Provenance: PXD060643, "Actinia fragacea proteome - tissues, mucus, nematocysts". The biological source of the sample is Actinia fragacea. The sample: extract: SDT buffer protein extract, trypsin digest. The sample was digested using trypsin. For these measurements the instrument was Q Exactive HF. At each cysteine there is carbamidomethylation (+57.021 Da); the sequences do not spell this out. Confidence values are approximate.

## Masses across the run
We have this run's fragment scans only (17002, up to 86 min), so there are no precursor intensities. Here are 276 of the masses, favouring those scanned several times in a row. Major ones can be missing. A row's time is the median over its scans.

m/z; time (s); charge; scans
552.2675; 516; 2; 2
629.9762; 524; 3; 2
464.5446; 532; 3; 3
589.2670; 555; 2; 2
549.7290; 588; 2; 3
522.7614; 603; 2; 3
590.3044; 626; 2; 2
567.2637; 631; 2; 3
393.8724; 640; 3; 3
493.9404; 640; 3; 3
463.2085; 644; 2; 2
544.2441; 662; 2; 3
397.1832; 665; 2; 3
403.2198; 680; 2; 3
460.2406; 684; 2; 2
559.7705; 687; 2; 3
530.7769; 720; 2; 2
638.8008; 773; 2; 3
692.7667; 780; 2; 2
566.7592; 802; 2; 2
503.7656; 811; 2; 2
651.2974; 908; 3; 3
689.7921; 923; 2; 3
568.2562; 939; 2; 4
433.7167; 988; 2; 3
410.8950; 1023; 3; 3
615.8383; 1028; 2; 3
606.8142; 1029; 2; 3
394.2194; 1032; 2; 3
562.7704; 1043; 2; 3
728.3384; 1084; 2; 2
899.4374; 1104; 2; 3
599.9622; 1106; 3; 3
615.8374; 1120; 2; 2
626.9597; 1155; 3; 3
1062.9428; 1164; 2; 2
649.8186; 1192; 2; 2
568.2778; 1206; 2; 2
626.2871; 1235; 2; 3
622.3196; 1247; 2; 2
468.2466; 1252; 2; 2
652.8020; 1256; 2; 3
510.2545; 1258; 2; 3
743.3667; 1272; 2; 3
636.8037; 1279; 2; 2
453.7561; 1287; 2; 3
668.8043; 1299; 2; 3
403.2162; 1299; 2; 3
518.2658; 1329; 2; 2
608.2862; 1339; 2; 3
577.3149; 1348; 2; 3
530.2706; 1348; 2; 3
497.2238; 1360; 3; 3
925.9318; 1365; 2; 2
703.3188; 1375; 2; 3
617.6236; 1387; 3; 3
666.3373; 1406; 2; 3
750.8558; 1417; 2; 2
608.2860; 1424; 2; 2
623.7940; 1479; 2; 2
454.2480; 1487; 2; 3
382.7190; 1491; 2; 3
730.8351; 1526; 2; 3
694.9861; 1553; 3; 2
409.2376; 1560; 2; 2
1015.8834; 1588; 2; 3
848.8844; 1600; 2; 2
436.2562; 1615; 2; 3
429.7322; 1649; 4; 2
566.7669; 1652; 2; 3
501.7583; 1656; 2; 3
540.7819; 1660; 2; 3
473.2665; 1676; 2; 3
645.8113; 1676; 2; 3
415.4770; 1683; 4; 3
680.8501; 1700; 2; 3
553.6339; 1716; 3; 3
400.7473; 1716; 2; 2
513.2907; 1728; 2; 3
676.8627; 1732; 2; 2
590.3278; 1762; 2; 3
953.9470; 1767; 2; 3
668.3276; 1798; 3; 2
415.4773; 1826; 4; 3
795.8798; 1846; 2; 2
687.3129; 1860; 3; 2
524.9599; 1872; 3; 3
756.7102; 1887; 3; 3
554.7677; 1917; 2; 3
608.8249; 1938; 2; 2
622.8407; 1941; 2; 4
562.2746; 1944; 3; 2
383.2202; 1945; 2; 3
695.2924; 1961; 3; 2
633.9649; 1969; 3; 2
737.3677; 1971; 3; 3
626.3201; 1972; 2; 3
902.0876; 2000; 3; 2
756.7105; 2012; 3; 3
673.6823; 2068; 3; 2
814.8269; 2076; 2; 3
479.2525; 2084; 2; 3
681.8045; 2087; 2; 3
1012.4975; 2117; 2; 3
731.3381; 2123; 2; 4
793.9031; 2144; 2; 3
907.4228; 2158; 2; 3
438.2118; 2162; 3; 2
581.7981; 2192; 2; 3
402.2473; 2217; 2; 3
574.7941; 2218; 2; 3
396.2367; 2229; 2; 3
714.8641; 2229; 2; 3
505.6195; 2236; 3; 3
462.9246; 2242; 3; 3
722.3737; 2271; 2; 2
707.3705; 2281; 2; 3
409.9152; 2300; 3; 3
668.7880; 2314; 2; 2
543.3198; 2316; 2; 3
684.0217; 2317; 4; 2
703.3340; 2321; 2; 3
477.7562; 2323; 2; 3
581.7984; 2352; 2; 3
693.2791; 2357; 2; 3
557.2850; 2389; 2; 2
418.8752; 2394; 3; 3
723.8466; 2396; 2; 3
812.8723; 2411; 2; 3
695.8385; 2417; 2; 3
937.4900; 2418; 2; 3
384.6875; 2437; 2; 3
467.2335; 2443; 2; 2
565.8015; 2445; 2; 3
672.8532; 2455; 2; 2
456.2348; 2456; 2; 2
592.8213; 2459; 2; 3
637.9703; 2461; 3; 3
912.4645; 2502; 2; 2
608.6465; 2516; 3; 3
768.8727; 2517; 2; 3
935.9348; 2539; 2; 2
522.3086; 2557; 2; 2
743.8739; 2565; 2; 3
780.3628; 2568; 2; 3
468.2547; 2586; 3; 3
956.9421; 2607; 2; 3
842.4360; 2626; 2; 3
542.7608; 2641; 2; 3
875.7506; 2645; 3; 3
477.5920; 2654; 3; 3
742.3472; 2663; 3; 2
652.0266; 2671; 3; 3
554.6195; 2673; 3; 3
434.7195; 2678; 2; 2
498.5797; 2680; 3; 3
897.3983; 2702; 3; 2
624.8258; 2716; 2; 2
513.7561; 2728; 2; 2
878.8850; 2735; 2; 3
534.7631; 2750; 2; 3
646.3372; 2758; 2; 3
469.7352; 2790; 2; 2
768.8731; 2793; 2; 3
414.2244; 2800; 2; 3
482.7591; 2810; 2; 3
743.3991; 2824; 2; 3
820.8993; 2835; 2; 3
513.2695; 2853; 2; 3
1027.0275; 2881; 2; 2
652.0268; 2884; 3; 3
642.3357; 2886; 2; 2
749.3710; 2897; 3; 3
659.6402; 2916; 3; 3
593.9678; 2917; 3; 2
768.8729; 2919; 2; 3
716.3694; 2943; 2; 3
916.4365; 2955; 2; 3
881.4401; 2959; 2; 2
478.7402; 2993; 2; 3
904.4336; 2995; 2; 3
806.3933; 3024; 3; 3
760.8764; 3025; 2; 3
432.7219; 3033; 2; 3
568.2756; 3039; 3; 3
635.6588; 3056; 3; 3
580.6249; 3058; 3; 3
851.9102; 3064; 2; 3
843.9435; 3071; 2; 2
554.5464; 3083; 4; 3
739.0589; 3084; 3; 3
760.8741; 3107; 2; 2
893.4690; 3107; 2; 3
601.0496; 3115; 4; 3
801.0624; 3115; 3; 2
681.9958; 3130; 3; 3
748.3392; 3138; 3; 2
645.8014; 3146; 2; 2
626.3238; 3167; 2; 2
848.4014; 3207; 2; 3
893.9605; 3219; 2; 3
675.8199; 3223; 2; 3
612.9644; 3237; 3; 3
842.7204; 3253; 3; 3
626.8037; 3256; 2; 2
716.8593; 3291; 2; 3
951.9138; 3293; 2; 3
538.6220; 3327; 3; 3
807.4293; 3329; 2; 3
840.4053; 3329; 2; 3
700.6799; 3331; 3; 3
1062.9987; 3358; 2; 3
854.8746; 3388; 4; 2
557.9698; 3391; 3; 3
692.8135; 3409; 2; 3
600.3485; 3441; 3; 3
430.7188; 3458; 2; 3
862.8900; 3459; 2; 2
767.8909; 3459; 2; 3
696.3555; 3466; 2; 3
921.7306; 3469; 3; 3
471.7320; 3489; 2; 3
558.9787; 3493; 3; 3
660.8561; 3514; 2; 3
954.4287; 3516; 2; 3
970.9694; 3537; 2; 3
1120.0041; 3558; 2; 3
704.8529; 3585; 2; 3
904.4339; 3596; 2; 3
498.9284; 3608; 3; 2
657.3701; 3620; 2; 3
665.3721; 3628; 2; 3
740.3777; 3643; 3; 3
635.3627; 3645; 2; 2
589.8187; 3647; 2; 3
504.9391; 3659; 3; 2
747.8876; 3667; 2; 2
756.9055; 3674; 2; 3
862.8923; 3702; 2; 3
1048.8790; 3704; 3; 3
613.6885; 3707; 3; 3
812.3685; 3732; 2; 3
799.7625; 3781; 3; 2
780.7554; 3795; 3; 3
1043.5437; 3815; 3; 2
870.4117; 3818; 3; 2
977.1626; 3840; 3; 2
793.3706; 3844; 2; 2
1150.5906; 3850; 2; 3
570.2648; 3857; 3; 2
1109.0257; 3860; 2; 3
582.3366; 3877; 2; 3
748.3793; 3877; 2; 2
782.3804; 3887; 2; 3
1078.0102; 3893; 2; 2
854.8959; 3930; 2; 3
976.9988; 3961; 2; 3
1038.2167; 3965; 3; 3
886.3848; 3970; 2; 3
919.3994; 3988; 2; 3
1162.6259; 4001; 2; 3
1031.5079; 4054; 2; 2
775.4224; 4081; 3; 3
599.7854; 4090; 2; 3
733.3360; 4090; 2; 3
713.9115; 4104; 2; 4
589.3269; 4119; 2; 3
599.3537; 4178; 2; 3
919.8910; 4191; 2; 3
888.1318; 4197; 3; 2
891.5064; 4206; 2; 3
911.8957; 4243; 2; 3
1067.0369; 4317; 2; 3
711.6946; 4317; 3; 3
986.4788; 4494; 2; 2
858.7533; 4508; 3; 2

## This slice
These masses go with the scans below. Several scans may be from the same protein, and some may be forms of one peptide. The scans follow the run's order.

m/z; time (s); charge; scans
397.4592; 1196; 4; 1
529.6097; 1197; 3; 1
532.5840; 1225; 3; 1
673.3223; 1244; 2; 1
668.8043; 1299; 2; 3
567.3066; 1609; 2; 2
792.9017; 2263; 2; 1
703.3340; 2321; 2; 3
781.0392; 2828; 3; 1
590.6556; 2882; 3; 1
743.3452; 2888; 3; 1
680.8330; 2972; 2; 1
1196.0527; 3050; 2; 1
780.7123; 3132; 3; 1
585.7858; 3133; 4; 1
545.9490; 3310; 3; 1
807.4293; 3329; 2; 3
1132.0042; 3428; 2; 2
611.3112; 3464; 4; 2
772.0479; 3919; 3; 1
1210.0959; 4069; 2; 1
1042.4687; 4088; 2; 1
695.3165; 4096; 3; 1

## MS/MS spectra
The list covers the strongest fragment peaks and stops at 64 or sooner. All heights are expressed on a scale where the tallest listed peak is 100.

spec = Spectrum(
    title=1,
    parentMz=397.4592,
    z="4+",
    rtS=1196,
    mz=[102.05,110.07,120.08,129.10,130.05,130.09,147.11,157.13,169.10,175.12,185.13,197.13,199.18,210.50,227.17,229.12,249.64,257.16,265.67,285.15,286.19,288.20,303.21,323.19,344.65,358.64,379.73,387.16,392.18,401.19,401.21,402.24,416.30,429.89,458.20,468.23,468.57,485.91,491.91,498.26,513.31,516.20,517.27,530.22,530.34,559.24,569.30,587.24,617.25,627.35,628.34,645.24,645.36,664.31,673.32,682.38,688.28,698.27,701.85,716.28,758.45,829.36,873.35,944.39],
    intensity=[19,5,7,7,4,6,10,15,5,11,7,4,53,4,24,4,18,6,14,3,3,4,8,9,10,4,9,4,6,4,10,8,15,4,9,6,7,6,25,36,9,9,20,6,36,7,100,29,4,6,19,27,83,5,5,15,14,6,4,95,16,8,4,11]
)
Fragment ions:
102.05 Imm-E
129.10 y1-H2O+
130.09 y1-NH3+
147.11 y1+
157.13 a2+
185.13 b2+
257.16 y4-NH3++
265.67 y4++
286.19 y2-NH3+
303.21 y2+
323.19 y5++
379.73 y6++
387.16 internal DRD
416.30 y3+
429.89 y10+++
458.20 internal ADRD
468.23 y11+++
468.57 y11+++ iso1
491.91 y12+++
513.31 y4-NH3+
516.20 internal DRDE
530.22 internal RDEE
530.34 y4+
627.35 y5-H2O+
628.34 y5-NH3+
645.36 y5+
701.85 y11++
758.45 y6+
829.36 b7+
Candidate peptides:
- LADRDEEIDNLRK, confident
Source protein: Myosin heavy chain, striated muscle-like isoform X1 (LOC116299520, A0A6P8IE54, Actinia tenebrosa)
Probably co-isolated: IIAPPER [z=2] - y1+ 175.12, b2+ 227.17, y3+ 401.21, y4+ 498.26, y5+ 569.30, y6+ 682.38

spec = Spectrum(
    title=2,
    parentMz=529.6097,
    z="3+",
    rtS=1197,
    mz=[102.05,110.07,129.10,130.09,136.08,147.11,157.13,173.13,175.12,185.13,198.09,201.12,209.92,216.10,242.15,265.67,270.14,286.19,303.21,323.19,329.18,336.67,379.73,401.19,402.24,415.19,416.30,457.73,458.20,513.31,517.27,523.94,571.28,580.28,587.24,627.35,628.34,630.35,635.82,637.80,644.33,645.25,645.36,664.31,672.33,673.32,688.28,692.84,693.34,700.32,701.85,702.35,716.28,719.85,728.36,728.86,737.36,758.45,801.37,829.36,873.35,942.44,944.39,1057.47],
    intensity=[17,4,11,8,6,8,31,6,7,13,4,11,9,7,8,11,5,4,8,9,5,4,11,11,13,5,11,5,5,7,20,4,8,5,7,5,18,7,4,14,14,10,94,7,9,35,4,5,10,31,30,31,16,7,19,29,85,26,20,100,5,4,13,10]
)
The same neutral mass as scan 1, at another charge and at about the same time. Recurring here: that scan's y2+, y3+, y4++, y5+, y5++, y6+, y6++ and y11++.
Fragment ions:
102.05 Imm-E
129.10 y1-H2O+
130.09 y1-NH3+
147.11 y1+
157.13 a2+
185.13 b2+
265.67 y4++
286.19 y2-NH3+
303.21 y2+
323.19 y5++
379.73 y6++
415.19 b7++
416.30 y3+
458.20 internal ADRD
513.31 y4-NH3+
523.94 precursor-NH3+++
571.28 b5+
627.35 y5-H2O+
628.34 y5-NH3+
635.82 y10-NH3++
644.33 y10++
645.36 y5+
672.33 a6+
692.84 y11-H2O++
693.34 y11-NH3++
700.32 b6+
701.85 y11++
702.35 y11++ iso1
728.36 y12-H2O++
728.86 y12-NH3++
737.36 y12++
758.45 y6+
801.37 a7+
829.36 b7+
942.44 b8+
1057.47 b9+
Candidate peptides:
- LADRDEEIDNLRK, confident
Source protein: Myosin heavy chain, striated muscle-like isoform X1 (LOC116299520, A0A6P8IE54, Actinia tenebrosa)

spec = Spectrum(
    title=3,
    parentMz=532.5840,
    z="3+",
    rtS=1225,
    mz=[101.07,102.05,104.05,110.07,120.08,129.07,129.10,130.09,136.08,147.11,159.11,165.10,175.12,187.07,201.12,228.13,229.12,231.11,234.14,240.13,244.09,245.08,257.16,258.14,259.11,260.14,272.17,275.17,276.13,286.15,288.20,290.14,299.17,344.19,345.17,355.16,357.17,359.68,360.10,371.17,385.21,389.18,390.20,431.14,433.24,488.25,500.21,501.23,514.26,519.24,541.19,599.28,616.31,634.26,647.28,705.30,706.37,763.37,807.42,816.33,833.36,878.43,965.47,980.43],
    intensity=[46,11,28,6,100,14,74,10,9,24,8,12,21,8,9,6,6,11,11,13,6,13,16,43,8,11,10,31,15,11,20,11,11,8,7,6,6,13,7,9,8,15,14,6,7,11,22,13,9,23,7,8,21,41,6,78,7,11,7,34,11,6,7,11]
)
Fragment ions:
101.07 Imm-Q
102.05 Imm-E
104.05 Imm-M
120.08 Imm-F
129.10 y1-H2O+
130.09 y1-NH3+
147.11 y1+
187.07 internal AD
201.12 internal EV-CO
228.13 internal VQ
229.12 internal EV
244.09 internal DQ
245.08 internal DE
257.16 y2-H2O+
258.14 y2-NH3+
260.14 b2+
275.17 y2+
276.13 internal QF
357.17 internal EVQ
360.10 internal DED
371.17 b3-H2O+
389.18 b3+
390.20 y3+
431.14 internal ADED
488.25 b4+
501.23 y4-H2O+
519.24 y4+
599.28 b5-NH3+
616.31 b5+
634.26 y5+
705.30 y6+
763.37 b6+
816.33 y7-NH3+
833.36 y7+
980.43 y8+
Candidate peptides:
- MKEVQFQADEDQK, confident
Source protein: Myosin heavy chain, striated muscle-like isoform X1 (LOC116299520, A0A6P8IE54, Actinia tenebrosa)

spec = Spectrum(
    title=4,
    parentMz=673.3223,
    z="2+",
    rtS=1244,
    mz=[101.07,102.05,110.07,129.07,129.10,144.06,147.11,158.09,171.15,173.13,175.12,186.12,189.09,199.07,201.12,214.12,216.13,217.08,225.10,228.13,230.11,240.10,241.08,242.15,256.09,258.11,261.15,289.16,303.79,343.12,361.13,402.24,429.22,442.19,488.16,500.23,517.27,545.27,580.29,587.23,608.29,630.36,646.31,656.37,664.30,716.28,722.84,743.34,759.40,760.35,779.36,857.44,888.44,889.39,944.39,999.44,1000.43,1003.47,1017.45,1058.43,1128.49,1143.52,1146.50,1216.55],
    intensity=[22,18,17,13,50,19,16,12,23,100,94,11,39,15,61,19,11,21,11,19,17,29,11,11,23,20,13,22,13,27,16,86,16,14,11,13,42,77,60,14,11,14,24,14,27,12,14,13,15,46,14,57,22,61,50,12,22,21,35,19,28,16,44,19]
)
Fragment ions:
102.05 Imm-E
158.09 y1-NH3+
175.12 y1+
402.24 y3+
517.27 y4+
580.29 y9++
587.23 b5+
630.36 y5+
716.28 b6+
759.40 y6+
888.44 y7+
944.39 b8+
1003.47 y8+
1058.43 b9+
Candidate peptides:
- ADRDEEIDNLR, confident
Source protein: Myosin heavy chain, striated muscle-like isoform X1 (LOC116299520, A0A6P8IE54, Actinia tenebrosa)

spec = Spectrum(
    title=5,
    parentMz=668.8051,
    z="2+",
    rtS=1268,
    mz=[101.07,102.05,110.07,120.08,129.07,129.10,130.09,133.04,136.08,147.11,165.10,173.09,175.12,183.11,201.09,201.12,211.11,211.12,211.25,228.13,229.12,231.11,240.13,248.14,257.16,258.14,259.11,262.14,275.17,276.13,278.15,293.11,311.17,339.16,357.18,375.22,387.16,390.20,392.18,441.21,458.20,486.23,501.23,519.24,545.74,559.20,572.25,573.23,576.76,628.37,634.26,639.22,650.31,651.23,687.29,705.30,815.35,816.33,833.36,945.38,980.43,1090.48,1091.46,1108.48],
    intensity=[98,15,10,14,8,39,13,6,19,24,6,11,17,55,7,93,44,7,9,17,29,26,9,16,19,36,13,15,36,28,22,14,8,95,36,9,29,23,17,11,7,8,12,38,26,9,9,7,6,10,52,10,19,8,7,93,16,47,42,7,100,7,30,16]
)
Relative to scan 3, this peptide measures about 259.13 Da lighter. Shared peaks include scan 3's y1+, y2+, y3+, y4+, y5+, y6+, y7+ and y8+. Shifted by that mass: scan 3's b4+ to 229.12 (b2+ here), b5+ to 357.18 (b3+ here).
Fragment ions:
101.07 Imm-Q
102.05 a1+
120.08 Imm-F
129.10 y1-H2O+
130.09 y1-NH3+
147.11 y1+
201.12 a2+
211.11 b2-H2O+
228.13 internal VQ
229.12 b2+
248.14 internal QF-CO
257.16 y2-H2O+
258.14 y2-NH3+
275.17 y2+
276.13 internal QF
339.16 b3-H2O+
357.18 b3+
390.20 y3+
486.23 b4-H2O+
501.23 y4-H2O+
519.24 y4+
545.74 y9-H2O++
634.26 y5+
687.29 y6-H2O+
705.30 y6+
815.35 y7-H2O+
816.33 y7-NH3+
833.36 y7+
980.43 y8+
1090.48 y9-H2O+
1091.46 y9-NH3+
1108.48 y9+
Candidate peptides:
- EVQFQADEDQK, confident
Source protein: Myosin heavy chain, striated muscle-like isoform X1 (LOC116299520, A0A6P8IE54, Actinia tenebrosa)

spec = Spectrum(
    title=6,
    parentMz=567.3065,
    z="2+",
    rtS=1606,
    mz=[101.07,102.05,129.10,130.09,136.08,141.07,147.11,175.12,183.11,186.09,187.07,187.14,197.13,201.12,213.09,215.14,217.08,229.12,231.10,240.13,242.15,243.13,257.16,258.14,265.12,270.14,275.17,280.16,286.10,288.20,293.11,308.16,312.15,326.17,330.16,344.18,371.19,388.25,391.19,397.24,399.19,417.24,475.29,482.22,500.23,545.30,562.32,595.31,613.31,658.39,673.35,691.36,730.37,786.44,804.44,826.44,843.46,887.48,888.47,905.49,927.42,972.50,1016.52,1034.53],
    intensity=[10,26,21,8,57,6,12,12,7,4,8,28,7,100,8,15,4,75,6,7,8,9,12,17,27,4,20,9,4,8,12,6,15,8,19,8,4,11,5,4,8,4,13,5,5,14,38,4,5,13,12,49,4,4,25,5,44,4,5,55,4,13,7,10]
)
Fragment ions:
101.07 Imm-Q
102.05 Imm-E
129.10 y1-H2O+
130.09 y1-NH3+
147.11 y1+
187.14 internal TL-CO
197.13 internal TL-H2O
201.12 a2+
213.09 internal ET-H2O
215.14 internal TL
217.08 internal ES
229.12 b2+
231.10 internal ET
242.15 internal LQ
243.13 internal LE
257.16 y2-H2O+
258.14 y2-NH3+
275.17 y2+
312.15 b3-H2O+
326.17 internal ETL-H2O
330.16 b3+
344.18 internal ETL
388.25 y3+
475.29 y4+
562.32 y5+
673.35 y6-H2O+
691.36 y6+
786.44 y7-H2O+
804.44 y7+
887.48 y8-H2O+
888.47 y8-NH3+
905.49 y8+
1016.52 y9-H2O+
1034.53 y9+
Candidate peptides:
- VETLESSLQK, confident
Source protein: Myosin heavy chain, striated muscle-like isoform X1 (LOC116299520, A0A6P8IE54, Actinia tenebrosa)

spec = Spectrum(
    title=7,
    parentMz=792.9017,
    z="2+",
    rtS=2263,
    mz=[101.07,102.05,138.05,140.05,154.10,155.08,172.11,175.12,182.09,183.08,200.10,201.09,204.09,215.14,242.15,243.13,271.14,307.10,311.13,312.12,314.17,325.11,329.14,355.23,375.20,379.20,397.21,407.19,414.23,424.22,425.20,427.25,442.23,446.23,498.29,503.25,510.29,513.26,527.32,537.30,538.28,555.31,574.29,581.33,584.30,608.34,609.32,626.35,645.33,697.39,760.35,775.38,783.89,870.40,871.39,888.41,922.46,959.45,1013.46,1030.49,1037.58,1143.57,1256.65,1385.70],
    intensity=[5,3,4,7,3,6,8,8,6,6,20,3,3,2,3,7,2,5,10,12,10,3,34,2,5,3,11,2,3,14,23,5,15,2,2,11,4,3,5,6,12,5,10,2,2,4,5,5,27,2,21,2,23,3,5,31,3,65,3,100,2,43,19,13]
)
Fragment ions:
101.07 a1+
102.05 Imm-E
172.11 a2+
175.12 y1+
182.09 b2-H2O+
183.08 b2-NH3+
200.10 b2+
201.09 internal AE
215.14 internal EL-CO
243.13 internal EL
271.14 internal AAQ
311.13 b3-H2O+
312.12 b3-NH3+
314.17 internal AEL
329.14 b3+
375.20 y3+
414.23 a4+
424.22 b4-H2O+
425.20 b4-NH3+
427.25 internal AELL
442.23 b4+
446.23 y4+
503.25 y5+
527.32 a5+
537.30 b5-H2O+
538.28 b5-NH3+
555.31 b5+
574.29 y6+
608.34 b6-H2O+
609.32 b6-NH3+
626.35 b6+
645.33 y7+
697.39 b7+
760.35 y8+
783.89 precursor-H2O++
870.40 y9-H2O+
871.39 y9-NH3+
888.41 y9+
922.46 b9-H2O+
959.45 y10+
1013.46 y11-NH3+
1030.49 y11+
1143.57 y12+
1256.65 y13+
1385.70 y14+
Candidate peptides:
- QAELLAAQDAAGAAER, confident
Source protein: Myosin heavy chain, striated muscle-like isoform X1 (LOC116299520, A0A6P8IE54, Actinia tenebrosa)

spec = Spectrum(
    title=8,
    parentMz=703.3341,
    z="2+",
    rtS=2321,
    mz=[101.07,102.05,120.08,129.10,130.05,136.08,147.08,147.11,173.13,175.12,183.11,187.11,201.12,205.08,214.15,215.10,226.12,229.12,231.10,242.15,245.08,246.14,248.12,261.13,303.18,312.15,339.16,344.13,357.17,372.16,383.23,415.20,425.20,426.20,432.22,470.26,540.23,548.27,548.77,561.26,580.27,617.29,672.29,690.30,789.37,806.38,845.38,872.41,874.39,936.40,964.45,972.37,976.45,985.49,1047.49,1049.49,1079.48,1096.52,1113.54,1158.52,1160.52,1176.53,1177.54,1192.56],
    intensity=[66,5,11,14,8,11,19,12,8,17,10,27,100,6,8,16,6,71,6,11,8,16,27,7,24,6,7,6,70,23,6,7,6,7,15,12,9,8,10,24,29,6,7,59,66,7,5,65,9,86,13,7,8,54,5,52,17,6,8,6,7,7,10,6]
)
Fragment ions: no ion series assigned
Candidate peptides: unidentified

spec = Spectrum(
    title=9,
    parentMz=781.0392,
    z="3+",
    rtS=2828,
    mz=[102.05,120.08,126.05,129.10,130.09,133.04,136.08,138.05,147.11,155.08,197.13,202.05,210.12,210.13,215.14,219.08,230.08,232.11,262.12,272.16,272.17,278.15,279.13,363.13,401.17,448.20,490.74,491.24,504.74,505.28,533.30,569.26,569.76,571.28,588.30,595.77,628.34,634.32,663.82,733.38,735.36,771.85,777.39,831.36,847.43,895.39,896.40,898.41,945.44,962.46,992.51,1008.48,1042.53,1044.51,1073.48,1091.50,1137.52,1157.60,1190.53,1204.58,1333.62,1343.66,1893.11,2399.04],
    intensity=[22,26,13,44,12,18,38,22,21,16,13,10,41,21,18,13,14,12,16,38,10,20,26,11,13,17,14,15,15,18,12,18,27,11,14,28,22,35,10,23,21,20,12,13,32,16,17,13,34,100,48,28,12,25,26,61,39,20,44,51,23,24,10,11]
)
Fragment ions:
102.05 Imm-E
120.08 Imm-F
129.10 b2++
130.09 y1-NH3+
133.04 Imm-C(cam)
147.11 y1+
230.08 internal N[Deamidated]N
278.15 y2+
448.20 b7++
504.74 b8++
505.28 y4+
533.30 b4+
569.26 b9++
634.32 y5+
733.38 y6+
735.36 b6+
847.43 y7+
895.39 b7+
962.46 y8+
1008.48 b8+
1073.48 y9-H2O+
1091.50 y9+
1137.52 b9+
1204.58 y10+
1333.62 y11+
Candidate peptides:
- KKFESDCIELEN[Deamidated]NVENLMK, fairly confident
Source protein: Myosin heavy chain, striated muscle-like isoform X1 (LOC116299520, A0A6P8IE54, Actinia tenebrosa)

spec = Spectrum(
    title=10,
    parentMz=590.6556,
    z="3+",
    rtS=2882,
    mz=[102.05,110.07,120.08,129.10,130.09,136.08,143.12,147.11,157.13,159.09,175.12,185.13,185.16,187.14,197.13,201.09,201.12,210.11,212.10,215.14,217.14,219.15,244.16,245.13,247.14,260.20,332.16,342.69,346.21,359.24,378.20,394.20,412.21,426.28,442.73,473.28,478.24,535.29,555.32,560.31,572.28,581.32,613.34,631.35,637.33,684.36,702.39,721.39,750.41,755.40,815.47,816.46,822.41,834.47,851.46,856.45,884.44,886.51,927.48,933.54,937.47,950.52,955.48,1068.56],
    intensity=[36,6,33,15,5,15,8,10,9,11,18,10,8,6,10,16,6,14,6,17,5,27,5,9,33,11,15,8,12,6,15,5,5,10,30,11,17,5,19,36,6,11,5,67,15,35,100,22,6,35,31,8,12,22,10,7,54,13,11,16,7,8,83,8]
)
Fragment ions:
102.05 Imm-E
120.08 b2-NH3++
157.13 internal AL-CO
175.12 y1+
185.13 internal AL
201.09 internal EA
342.69 b6++
359.24 y3+
378.20 b7++
426.28 b4+
442.73 b8++
473.28 y4+
478.24 b9++
535.29 y11-NH3++
555.32 b5+
560.31 y5+
613.34 y6-H2O+
631.35 y6+
684.36 b6+
702.39 y7+
755.40 b7+
815.47 y8+
856.45 a8+
884.44 b8+
886.51 y9+
927.48 a9+
937.47 b9-H2O+
955.48 b9+
1068.56 b10+
Candidate peptides:
- RVAVEEAEALAASNLAR, confident
Source protein: Myosin heavy chain, striated muscle-like isoform X1 (LOC116299520, A0A6P8IE54, Actinia tenebrosa)

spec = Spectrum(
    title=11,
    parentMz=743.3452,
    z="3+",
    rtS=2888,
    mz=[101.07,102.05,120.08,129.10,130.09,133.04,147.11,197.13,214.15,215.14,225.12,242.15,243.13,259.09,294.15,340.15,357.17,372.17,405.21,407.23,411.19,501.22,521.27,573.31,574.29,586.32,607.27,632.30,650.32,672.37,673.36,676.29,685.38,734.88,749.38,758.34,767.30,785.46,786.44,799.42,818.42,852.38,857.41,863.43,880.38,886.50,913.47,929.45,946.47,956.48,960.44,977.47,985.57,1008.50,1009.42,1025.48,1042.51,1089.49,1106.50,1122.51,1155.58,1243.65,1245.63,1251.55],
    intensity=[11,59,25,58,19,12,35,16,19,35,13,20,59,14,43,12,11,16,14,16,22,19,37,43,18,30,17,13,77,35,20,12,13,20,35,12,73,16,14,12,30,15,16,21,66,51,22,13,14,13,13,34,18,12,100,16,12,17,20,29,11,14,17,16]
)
Fragment ions:
102.05 Imm-E
120.08 Imm-F
129.10 y1-H2O+
130.09 y1-NH3+
133.04 Imm-C(cam)
147.11 y1+
215.14 internal IE-CO
225.12 internal IE-H2O
243.13 internal IE
294.15 y2+
357.17 internal LEN
372.17 internal ELE
405.21 b3+
407.23 y3+
521.27 y4+
586.32 y5-CH4SO+
607.27 b5+
632.30 y5-H2O+
650.32 y5+
685.38 y6-CH4SO+
749.38 y6+
767.30 b6+
799.42 y7-CH4SO+
852.38 a7+
863.43 y7+
880.38 b7+
913.47 y8-CH4SO+
960.44 y8-NH3+
977.47 y8+
1009.42 b8+
1042.51 y9-CH4SO+
1089.49 y9-NH3+
1106.50 y9+
1122.51 b9+
1251.55 b10+
Candidate peptides:
- KFESDCIELENNVENLM[Oxidation]K, confident
Source protein: Myosin heavy chain, striated muscle-like isoform X1 (LOC116299520, A0A6P8IE54, Actinia tenebrosa)

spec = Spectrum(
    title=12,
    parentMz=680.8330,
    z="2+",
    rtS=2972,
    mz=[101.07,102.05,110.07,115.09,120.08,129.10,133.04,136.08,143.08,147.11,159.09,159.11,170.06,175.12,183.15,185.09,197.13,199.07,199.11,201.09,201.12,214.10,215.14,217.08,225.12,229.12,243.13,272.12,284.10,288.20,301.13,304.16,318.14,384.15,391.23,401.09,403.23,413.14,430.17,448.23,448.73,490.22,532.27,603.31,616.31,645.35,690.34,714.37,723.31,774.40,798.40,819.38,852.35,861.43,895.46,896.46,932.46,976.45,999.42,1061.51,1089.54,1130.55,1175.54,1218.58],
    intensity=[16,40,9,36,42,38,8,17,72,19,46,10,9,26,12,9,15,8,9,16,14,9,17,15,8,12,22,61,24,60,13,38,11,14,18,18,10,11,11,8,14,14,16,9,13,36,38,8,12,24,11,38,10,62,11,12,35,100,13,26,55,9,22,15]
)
Fragment ions:
102.05 Imm-E
115.09 a2+
143.08 b2+
175.12 y1+
272.12 b3+
288.20 y2+
403.23 y3+
532.27 y4+
645.35 y5+
774.40 y6+
861.43 y7+
976.45 y8+
1089.54 y9+
1218.58 y10+
Candidate peptides:
- AAELN[Deamidated]SELEDLR, confident
Source protein: Myosin heavy chain, striated muscle-like isoform X1 (LOC116299520, A0A6P8IE54, Actinia tenebrosa)

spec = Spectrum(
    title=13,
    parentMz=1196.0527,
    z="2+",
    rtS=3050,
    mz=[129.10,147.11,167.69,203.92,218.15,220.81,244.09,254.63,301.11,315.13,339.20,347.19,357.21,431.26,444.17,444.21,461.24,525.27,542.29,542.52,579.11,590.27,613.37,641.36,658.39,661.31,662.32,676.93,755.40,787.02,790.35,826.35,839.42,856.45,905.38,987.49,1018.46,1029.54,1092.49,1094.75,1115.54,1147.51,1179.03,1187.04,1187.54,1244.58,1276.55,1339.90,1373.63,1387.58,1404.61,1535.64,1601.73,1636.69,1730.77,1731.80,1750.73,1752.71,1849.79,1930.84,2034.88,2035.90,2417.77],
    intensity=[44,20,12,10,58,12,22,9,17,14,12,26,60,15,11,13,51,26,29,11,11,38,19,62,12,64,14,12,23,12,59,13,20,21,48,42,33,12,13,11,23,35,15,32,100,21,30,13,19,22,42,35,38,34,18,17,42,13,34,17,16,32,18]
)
Fragment ions:
129.10 y1-H2O+
147.11 y1+
218.15 y2+
244.09 internal EN
301.11 internal DGQ
339.20 b3-H2O+
347.19 y3+
357.21 b3+
444.17 internal EAEN
444.21 y4-NH3+
461.24 y4+
525.27 b5-NH3+
542.29 b5+
590.27 y5+
613.37 a6+
641.36 b6+
661.31 y6+
755.40 b7+
790.35 y7+
839.42 b8-NH3+
856.45 b8+
905.38 y8+
987.49 b9+
1018.46 y9+
1115.54 b10+
1147.51 y10+
1187.04 precursor-H2O++
1187.54 precursor-NH3++
1244.58 b11+
1276.55 y11+
1373.63 b12+
1387.58 y12-NH3+
1404.61 y12+
1535.64 y13+
1601.73 b14+
1636.69 y14+
1730.77 b15+
1750.73 y15+
1849.79 y16+
1930.84 b17+
2034.88 y18+
2035.90 y18+ iso1
Candidate peptides:
- KLDGQVNTMQEELDEAENEAK, confident
Source protein: Myosin heavy chain, striated muscle-like isoform X1 (LOC116299520, A0A6P8IE54, Actinia tenebrosa)

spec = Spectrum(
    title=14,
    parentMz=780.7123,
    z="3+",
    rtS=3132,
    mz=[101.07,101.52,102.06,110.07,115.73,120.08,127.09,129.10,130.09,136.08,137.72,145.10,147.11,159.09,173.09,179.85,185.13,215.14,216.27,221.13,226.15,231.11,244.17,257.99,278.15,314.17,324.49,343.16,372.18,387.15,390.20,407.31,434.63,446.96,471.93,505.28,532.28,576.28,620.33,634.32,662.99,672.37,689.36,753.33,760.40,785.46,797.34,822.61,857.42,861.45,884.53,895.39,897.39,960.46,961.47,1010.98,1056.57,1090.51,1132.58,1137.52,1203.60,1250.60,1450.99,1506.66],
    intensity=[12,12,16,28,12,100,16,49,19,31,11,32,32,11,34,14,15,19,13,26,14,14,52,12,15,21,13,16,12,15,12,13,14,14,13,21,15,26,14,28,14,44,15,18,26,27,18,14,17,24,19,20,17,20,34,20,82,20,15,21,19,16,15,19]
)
Relative to scan 9, this peptide measures about 0.98 Da lighter. The peaks in common include that scan's b2++, b7+, b9+, y1+, y2+, y4+ and y5+. Shifted by that mass: scan 9's y8+ to 961.47, y9+ to 1090.51, y10+ to 1203.60.
Fragment ions:
102.06 Imm-E
120.08 Imm-F
129.10 b2++
130.09 y1-NH3+
147.11 y1+
278.15 y2+
343.16 internal NVE
505.28 y4+
634.32 y5+
895.39 b7+
961.47 y8+
1090.51 y9+
1137.52 b9+
1203.60 y10+
1250.60 b10+
Candidate peptides:
- KKFESDCIELENNVENLMK, confident
Source protein: Myosin heavy chain, striated muscle-like isoform X1 (LOC116299520, A0A6P8IE54, Actinia tenebrosa)

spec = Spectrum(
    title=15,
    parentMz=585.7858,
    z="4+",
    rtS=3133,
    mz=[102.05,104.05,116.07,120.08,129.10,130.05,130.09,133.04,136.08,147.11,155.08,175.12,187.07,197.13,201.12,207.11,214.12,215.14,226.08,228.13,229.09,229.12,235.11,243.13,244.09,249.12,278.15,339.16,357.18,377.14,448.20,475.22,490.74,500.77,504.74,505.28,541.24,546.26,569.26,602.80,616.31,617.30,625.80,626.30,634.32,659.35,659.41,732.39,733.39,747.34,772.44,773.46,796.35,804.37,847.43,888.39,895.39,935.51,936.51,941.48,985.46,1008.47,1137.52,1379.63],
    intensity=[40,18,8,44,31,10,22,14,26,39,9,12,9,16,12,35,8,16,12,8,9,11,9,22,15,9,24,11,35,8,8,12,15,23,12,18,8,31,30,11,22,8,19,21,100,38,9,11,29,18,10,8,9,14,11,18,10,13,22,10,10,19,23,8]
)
Same neutral mass as scan 14, in a different charge state and at about the same time. The peaks in common include that scan's b2++, b7+, b9+, y1+, y2+, y4+ and y5+.
Fragment ions:
102.05 Imm-E
104.05 Imm-M
120.08 Imm-F
129.10 b2++
130.09 y1-NH3+
133.04 Imm-C(cam)
147.11 y1+
201.12 internal VE-CO
214.12 internal NV
215.14 internal IE-CO
226.08 internal EN-H2O
228.13 internal NL
229.09 internal NN
229.12 internal VE
243.13 internal IE
244.09 internal EN
278.15 y2+
339.16 internal LEN-H2O
357.18 internal LEN
448.20 b7++
504.74 b8++
505.28 y4+
569.26 b9++
616.31 y5-H2O+
617.30 y5-NH3+
625.80 b10++
626.30 b10++ iso1
634.32 y5+
733.39 y6+
747.34 b12++
804.37 b13++
847.43 y7+
895.39 b7+
1008.47 b8+
1137.52 b9+
1379.63 b11+
Candidate peptides:
- KKFESDCIELENNVENLMK, confident
Source protein: Myosin heavy chain, striated muscle-like isoform X1 (LOC116299520, A0A6P8IE54, Actinia tenebrosa)

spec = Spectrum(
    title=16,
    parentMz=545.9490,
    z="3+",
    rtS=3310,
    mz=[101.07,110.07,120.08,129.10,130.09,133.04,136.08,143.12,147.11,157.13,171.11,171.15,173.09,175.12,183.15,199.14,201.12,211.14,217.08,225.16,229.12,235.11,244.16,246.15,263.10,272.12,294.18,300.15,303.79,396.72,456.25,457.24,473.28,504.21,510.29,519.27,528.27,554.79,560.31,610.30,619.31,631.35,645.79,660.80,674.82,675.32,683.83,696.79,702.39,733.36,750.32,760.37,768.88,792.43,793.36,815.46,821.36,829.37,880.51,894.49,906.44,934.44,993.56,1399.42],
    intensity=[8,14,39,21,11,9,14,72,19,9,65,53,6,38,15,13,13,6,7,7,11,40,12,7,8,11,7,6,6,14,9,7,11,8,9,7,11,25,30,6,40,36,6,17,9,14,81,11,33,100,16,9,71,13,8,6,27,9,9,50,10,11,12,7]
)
Against scan 10, the neutral mass is about 134.12 Da lighter. The peaks in common include that scan's y1+, y4+, y5+, y6+ and y7+. Moved by the same mass: scan 10's b8+ to 750.32 (b7+ here), b9+ to 821.36 (b8+ here), b10+ to 934.44 (b9+ here).
Fragment ions:
143.12 a2+
171.11 b2+
175.12 y1+
201.12 internal VE-CO
229.12 internal VE
246.15 y2+
300.15 internal AVE
456.25 y4-NH3+
473.28 y4+
519.27 y10++
554.79 y11++
560.31 y5+
610.30 y12-H2O++
619.31 y12++
631.35 y6+
674.82 y13-H2O++
675.32 y13-H2O++ iso1
683.83 y13++
702.39 y7+
733.36 y14++
750.32 b7+
760.37 y15-NH3++
768.88 y15++
793.36 a8+
821.36 b8+
934.44 b9+
Candidate peptides:
- VAVEEAEALAASNLAR, carrying a sodium ion in place of a proton (+21.982 Da) at an undetermined site, fairly confident
Source protein: Myosin heavy chain, striated muscle-like isoform X1 (LOC116299520, A0A6P8IE54, Actinia tenebrosa)

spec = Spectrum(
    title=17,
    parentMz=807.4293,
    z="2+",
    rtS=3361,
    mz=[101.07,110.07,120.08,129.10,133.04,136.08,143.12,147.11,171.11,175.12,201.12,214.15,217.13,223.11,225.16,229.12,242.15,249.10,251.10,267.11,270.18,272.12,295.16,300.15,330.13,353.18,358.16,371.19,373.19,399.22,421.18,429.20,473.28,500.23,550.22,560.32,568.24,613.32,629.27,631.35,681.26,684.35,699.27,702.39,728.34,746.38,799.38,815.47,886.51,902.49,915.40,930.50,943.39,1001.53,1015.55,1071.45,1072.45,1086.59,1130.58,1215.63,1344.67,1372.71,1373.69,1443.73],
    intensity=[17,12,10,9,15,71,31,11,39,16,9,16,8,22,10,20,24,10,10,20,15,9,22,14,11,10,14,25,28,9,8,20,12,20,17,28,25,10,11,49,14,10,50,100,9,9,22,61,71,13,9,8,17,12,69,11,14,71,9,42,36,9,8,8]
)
Compared with scan 16, the neutral mass is about 21.98 Da lighter. The peaks in common include scan 16's b2+, y1+, y4+, y5+, y6+ and y7+. Moved by the same mass: that scan's b7+ to 728.34, b8+ to 799.38.
Fragment ions:
143.12 a2+
171.11 b2+
175.12 y1+
201.12 internal VE-CO
229.12 internal VE
270.18 b3+
272.12 internal AEA
300.15 internal AVE
330.13 internal EEA
358.16 internal VEE
399.22 b4+
429.20 internal AVEE
473.28 y4+
560.32 y5+
631.35 y6+
702.39 y7+
728.34 b7+
799.38 b8+
815.47 y8+
886.51 y9+
1015.55 y10+
1086.59 y11+
1215.63 y12+
1344.67 y13+
1443.73 y14+
Candidate peptides:
- VAVEEAEALAASNLAR, confident
Source protein: Myosin heavy chain, striated muscle-like isoform X1 (LOC116299520, A0A6P8IE54, Actinia tenebrosa)

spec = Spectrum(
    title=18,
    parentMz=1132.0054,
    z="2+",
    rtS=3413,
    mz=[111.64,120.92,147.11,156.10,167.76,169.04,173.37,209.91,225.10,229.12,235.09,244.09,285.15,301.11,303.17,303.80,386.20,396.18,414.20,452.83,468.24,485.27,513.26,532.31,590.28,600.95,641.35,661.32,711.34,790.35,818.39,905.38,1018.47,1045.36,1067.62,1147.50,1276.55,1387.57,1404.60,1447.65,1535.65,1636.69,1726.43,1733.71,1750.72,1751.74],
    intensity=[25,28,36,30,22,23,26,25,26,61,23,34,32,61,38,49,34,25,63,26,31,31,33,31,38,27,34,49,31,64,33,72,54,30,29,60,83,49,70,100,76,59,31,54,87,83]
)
Relative to scan 13, this peptide measures about 128.09 Da lighter. Recurring here: that scan's y8+, y9+, y10+, y11+, y12+, y13+, y14+ and y15+. Moved by the same mass: scan 13's b3+ to 229.12 (b2+ here), b5+ to 414.20 (b4+ here), b6+ to 513.26 (b5+ here).
Fragment ions:
147.11 y1+
229.12 b2+
244.09 internal EN
285.15 internal GQV
301.11 internal DGQ
386.20 a4+
396.18 b4-H2O+
414.20 b4+
485.27 a5+
513.26 b5+
590.28 y5+
661.32 y6+
711.34 b7-NH3+
790.35 y7+
905.38 y8+
1018.47 y9+
1147.50 y10+
1276.55 y11+
1387.57 y12-NH3+
1404.60 y12+
1535.65 y13+
1636.69 y14+
1733.71 y15-NH3+
1750.72 y15+
Candidate peptides:
- LDGQVNTMQEELDEAENEAK, confident
Source protein: Myosin heavy chain, striated muscle-like isoform X1 (LOC116299520, A0A6P8IE54, Actinia tenebrosa)

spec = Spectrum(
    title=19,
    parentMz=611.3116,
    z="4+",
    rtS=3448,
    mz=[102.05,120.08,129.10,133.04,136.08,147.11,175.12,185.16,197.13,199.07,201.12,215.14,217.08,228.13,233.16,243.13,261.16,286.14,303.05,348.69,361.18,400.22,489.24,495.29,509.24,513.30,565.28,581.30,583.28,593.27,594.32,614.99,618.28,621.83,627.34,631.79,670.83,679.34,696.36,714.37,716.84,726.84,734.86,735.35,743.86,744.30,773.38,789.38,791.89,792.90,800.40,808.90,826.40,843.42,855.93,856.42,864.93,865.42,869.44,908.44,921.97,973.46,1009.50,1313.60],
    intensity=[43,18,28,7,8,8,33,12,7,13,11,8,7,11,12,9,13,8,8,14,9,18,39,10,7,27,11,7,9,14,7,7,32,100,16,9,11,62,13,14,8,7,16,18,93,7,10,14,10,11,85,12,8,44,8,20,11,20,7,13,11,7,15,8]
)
Fragment ions:
102.05 Imm-E
175.12 y1+
199.07 internal SE-H2O
215.14 internal EL-CO
217.08 internal SE
228.13 internal LN
243.13 internal EL
348.69 b7-H2O++
361.18 y3+
400.22 b4+
489.24 y4+
495.29 b5-H2O+
513.30 b5+
565.28 y9++
618.28 y5+
621.83 y10++
627.34 b6+
670.83 y11-NH3++
679.34 y11++
696.36 b7-H2O+
714.37 b7+
734.86 y12-H2O++
735.35 y12-NH3++
743.86 y12++
791.89 y13-NH3++
800.40 y13++
826.40 b8-NH3+
843.42 b8+
855.93 y14-H2O++
856.42 b15++
864.93 y14++
865.42 y14++ iso1
908.44 y15++
973.46 y8+
Candidate peptides:
- KAAELNSELEDLRNQLEQADR, confident
Source protein: Myosin heavy chain, striated muscle-like isoform X1 (LOC116299520, A0A6P8IE54, Actinia tenebrosa)

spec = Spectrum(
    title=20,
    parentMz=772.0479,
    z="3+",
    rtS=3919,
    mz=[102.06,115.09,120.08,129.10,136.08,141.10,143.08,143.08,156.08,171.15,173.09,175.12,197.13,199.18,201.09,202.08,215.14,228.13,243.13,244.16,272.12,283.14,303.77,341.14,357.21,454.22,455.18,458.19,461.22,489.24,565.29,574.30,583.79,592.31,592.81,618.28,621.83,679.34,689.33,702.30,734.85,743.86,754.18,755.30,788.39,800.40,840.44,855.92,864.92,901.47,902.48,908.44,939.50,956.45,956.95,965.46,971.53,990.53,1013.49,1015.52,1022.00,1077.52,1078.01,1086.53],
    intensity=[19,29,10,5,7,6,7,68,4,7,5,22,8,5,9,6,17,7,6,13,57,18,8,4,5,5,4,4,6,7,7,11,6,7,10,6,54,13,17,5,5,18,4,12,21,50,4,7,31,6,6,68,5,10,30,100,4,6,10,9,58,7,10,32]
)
Compared with scan 19, the neutral mass is about 128.10 Da lighter. The peaks in common include that scan's y5+, y9++, y10++, y11++, y12++, y13++, y14++ and y15++. Moved by the same mass: scan 19's b4+ to 272.12 (b3+ here).
Fragment ions:
102.06 Imm-E
115.09 a2+
143.08 b2+
173.09 internal AE-CO
175.12 y1+
201.09 internal AE
202.08 internal NS
215.14 internal EL-CO
228.13 internal LN
243.13 internal EL
272.12 b3+
489.24 y4+
565.29 y9++
618.28 y5+
621.83 y10++
679.34 y11++
734.85 y12-H2O++
743.86 y12++
800.40 y13++
855.92 y14-H2O++
864.92 y14++
908.44 y15++
956.95 y16-NH3++
965.46 y16++
1013.49 y17-NH3++
1022.00 y17++
1077.52 y18-H2O++
1078.01 y18-NH3++
1086.53 y18++
Candidate peptides:
- AAELNSELEDLRNQLEQADR, confident
Source protein: Myosin heavy chain, striated muscle-like isoform X1 (LOC116299520, A0A6P8IE54, Actinia tenebrosa)

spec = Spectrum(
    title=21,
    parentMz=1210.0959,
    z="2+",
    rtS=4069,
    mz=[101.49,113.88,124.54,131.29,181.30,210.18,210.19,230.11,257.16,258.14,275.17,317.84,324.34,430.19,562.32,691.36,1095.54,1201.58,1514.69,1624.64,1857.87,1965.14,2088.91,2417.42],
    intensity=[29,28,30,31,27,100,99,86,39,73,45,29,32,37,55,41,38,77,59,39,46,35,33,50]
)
Fragment ions: no ion series assigned
Candidate peptides: unidentified

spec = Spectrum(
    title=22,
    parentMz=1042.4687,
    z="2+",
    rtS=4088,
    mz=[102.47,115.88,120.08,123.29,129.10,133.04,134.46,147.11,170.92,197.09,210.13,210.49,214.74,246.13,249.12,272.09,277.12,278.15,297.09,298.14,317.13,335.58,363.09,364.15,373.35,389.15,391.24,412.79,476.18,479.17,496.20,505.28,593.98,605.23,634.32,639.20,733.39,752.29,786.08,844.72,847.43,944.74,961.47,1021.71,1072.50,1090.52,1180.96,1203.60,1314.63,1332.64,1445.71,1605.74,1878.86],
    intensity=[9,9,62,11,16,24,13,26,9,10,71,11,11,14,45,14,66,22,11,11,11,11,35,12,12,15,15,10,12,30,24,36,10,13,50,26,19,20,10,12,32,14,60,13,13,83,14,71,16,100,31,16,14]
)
Against scan 15, this peptide measures about 256.19 Da lighter. The peaks in common include that scan's y1+, y2+, y4+, y5+, y6+ and y7+. Moved by the same mass: that scan's b7+ to 639.20 (b5+ here), b8+ to 752.29 (b6+ here).
Fragment ions:
120.08 Imm-F
129.10 y1-H2O+
133.04 Imm-C(cam)
147.11 y1+
249.12 a2+
277.12 b2+
278.15 y2+
363.09 internal SDC
364.15 b3+
389.15 internal DCI
391.24 y3+
476.18 internal SDCI
479.17 b4+
505.28 y4+
634.32 y5+
639.20 b5+
733.39 y6+
752.29 b6+
847.43 y7+
961.47 y8+
1072.50 y9-H2O+
1090.52 y9+
1203.60 y10+
1314.63 y11-H2O+
1332.64 y11+
1445.71 y12+
1605.74 y13+
Candidate peptides:
- FESDCIELENNVENLMK, confident
Source protein: Myosin heavy chain, striated muscle-like isoform X1 (LOC116299520, A0A6P8IE54, Actinia tenebrosa)

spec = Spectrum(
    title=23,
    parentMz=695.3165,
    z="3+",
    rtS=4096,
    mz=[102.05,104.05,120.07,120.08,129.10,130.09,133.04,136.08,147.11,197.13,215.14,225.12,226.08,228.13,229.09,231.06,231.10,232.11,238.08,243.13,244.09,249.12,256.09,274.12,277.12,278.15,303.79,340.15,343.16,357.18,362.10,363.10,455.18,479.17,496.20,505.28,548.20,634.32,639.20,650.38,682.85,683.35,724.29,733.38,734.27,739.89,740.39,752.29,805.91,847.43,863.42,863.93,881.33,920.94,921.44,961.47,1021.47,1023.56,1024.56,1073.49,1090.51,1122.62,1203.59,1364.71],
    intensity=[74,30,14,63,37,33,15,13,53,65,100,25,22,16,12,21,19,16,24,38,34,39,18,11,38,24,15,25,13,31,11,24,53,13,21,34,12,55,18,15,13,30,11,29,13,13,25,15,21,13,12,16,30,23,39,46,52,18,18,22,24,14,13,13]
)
The same neutral mass as scan 22, at another charge and at about the same time. The peaks in common include scan 22's y2+, y4+, y5+, y6+, y7+, y8+, y9+ and y10+.
Fragment ions:
102.05 Imm-E
104.05 Imm-M
120.08 Imm-F
129.10 y1-H2O+
130.09 y1-NH3+
133.04 Imm-C(cam)
147.11 y1+
249.12 a2+
277.12 b2+
278.15 y2+
343.16 internal NVE
357.18 internal LEN
363.10 internal SDC
479.17 b4+
505.28 y4+
634.32 y5+
639.20 b5+
724.29 a6+
733.38 y6+
734.27 b6-H2O+
752.29 b6+
847.43 y7+
881.33 b7+
961.47 y8+
1073.49 y9-NH3+
1090.51 y9+
1203.59 y10+
Candidate peptides:
- FESDCIELENNVENLMK, confident
Source protein: Myosin heavy chain, striated muscle-like isoform X1 (LOC116299520, A0A6P8IE54, Actinia tenebrosa)

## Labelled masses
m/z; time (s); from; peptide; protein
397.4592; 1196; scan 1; LADRDEEIDNLRK; Myosin heavy chain, striated muscle-like isoform X1 (A0A6P8IE54)
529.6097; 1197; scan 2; LADRDEEIDNLRK; Myosin heavy chain, striated muscle-like isoform X1 (A0A6P8IE54)
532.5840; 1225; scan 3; MKEVQFQADEDQK; Myosin heavy chain, striated muscle-like isoform X1 (A0A6P8IE54)
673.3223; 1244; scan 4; ADRDEEIDNLR; Myosin heavy chain, striated muscle-like isoform X1 (A0A6P8IE54)
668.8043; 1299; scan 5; EVQFQADEDQK; Myosin heavy chain, striated muscle-like isoform X1 (A0A6P8IE54)
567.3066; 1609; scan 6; VETLESSLQK; Myosin heavy chain, striated muscle-like isoform X1 (A0A6P8IE54)
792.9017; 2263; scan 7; QAELLAAQDAAGAAER; Myosin heavy chain, striated muscle-like isoform X1 (A0A6P8IE54)
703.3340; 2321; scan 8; unknown; -
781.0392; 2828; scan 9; KKFESDCIELEN[Deamidated]NVENLMK; Myosin heavy chain, striated muscle-like isoform X1 (A0A6P8IE54)
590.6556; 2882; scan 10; RVAVEEAEALAASNLAR; Myosin heavy chain, striated muscle-like isoform X1 (A0A6P8IE54)
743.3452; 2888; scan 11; KFESDCIELENNVENLM[Oxidation]K; Myosin heavy chain, striated muscle-like isoform X1 (A0A6P8IE54)
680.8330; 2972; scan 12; AAELN[Deamidated]SELEDLR; Myosin heavy chain, striated muscle-like isoform X1 (A0A6P8IE54)
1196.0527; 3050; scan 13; KLDGQVNTMQEELDEAENEAK; Myosin heavy chain, striated muscle-like isoform X1 (A0A6P8IE54)
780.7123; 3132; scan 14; KKFESDCIELENNVENLMK; Myosin heavy chain, striated muscle-like isoform X1 (A0A6P8IE54)
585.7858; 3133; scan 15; KKFESDCIELENNVENLMK; Myosin heavy chain, striated muscle-like isoform X1 (A0A6P8IE54)
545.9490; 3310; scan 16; VAVEEAEALAASNLAR and a sodium ion in place of a proton (+21.982 Da), position not fixed by the fragments; Myosin heavy chain, striated muscle-like isoform X1 (A0A6P8IE54)
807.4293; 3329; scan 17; VAVEEAEALAASNLAR; Myosin heavy chain, striated muscle-like isoform X1 (A0A6P8IE54)
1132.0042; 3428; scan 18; LDGQVNTMQEELDEAENEAK; Myosin heavy chain, striated muscle-like isoform X1 (A0A6P8IE54)
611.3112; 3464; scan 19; KAAELNSELEDLRNQLEQADR; Myosin heavy chain, striated muscle-like isoform X1 (A0A6P8IE54)
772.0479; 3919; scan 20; AAELNSELEDLRNQLEQADR; Myosin heavy chain, striated muscle-like isoform X1 (A0A6P8IE54)
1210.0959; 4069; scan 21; unknown; -
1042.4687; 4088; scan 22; FESDCIELENNVENLMK; Myosin heavy chain, striated muscle-like isoform X1 (A0A6P8IE54)
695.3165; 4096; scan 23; FESDCIELENNVENLMK; Myosin heavy chain, striated muscle-like isoform X1 (A0A6P8IE54)

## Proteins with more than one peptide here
- Scans 1, 2, 3, 4, 5, 6, 7, 9, 10, 11, 12, 13, 14, 15, 16, 17, 18, 19, 20, 22 and 23: 16 peptides of Myosin heavy chain, striated muscle-like isoform X1 (LOC116299520, A0A6P8IE54, Actinia tenebrosa). These scans cover residues 1566-1578, 1606-1624, 1667-1687, 1719-1739, 1756-1771, 1837-1849, 1869-1885 and 1900-1909 of its 1948 residues.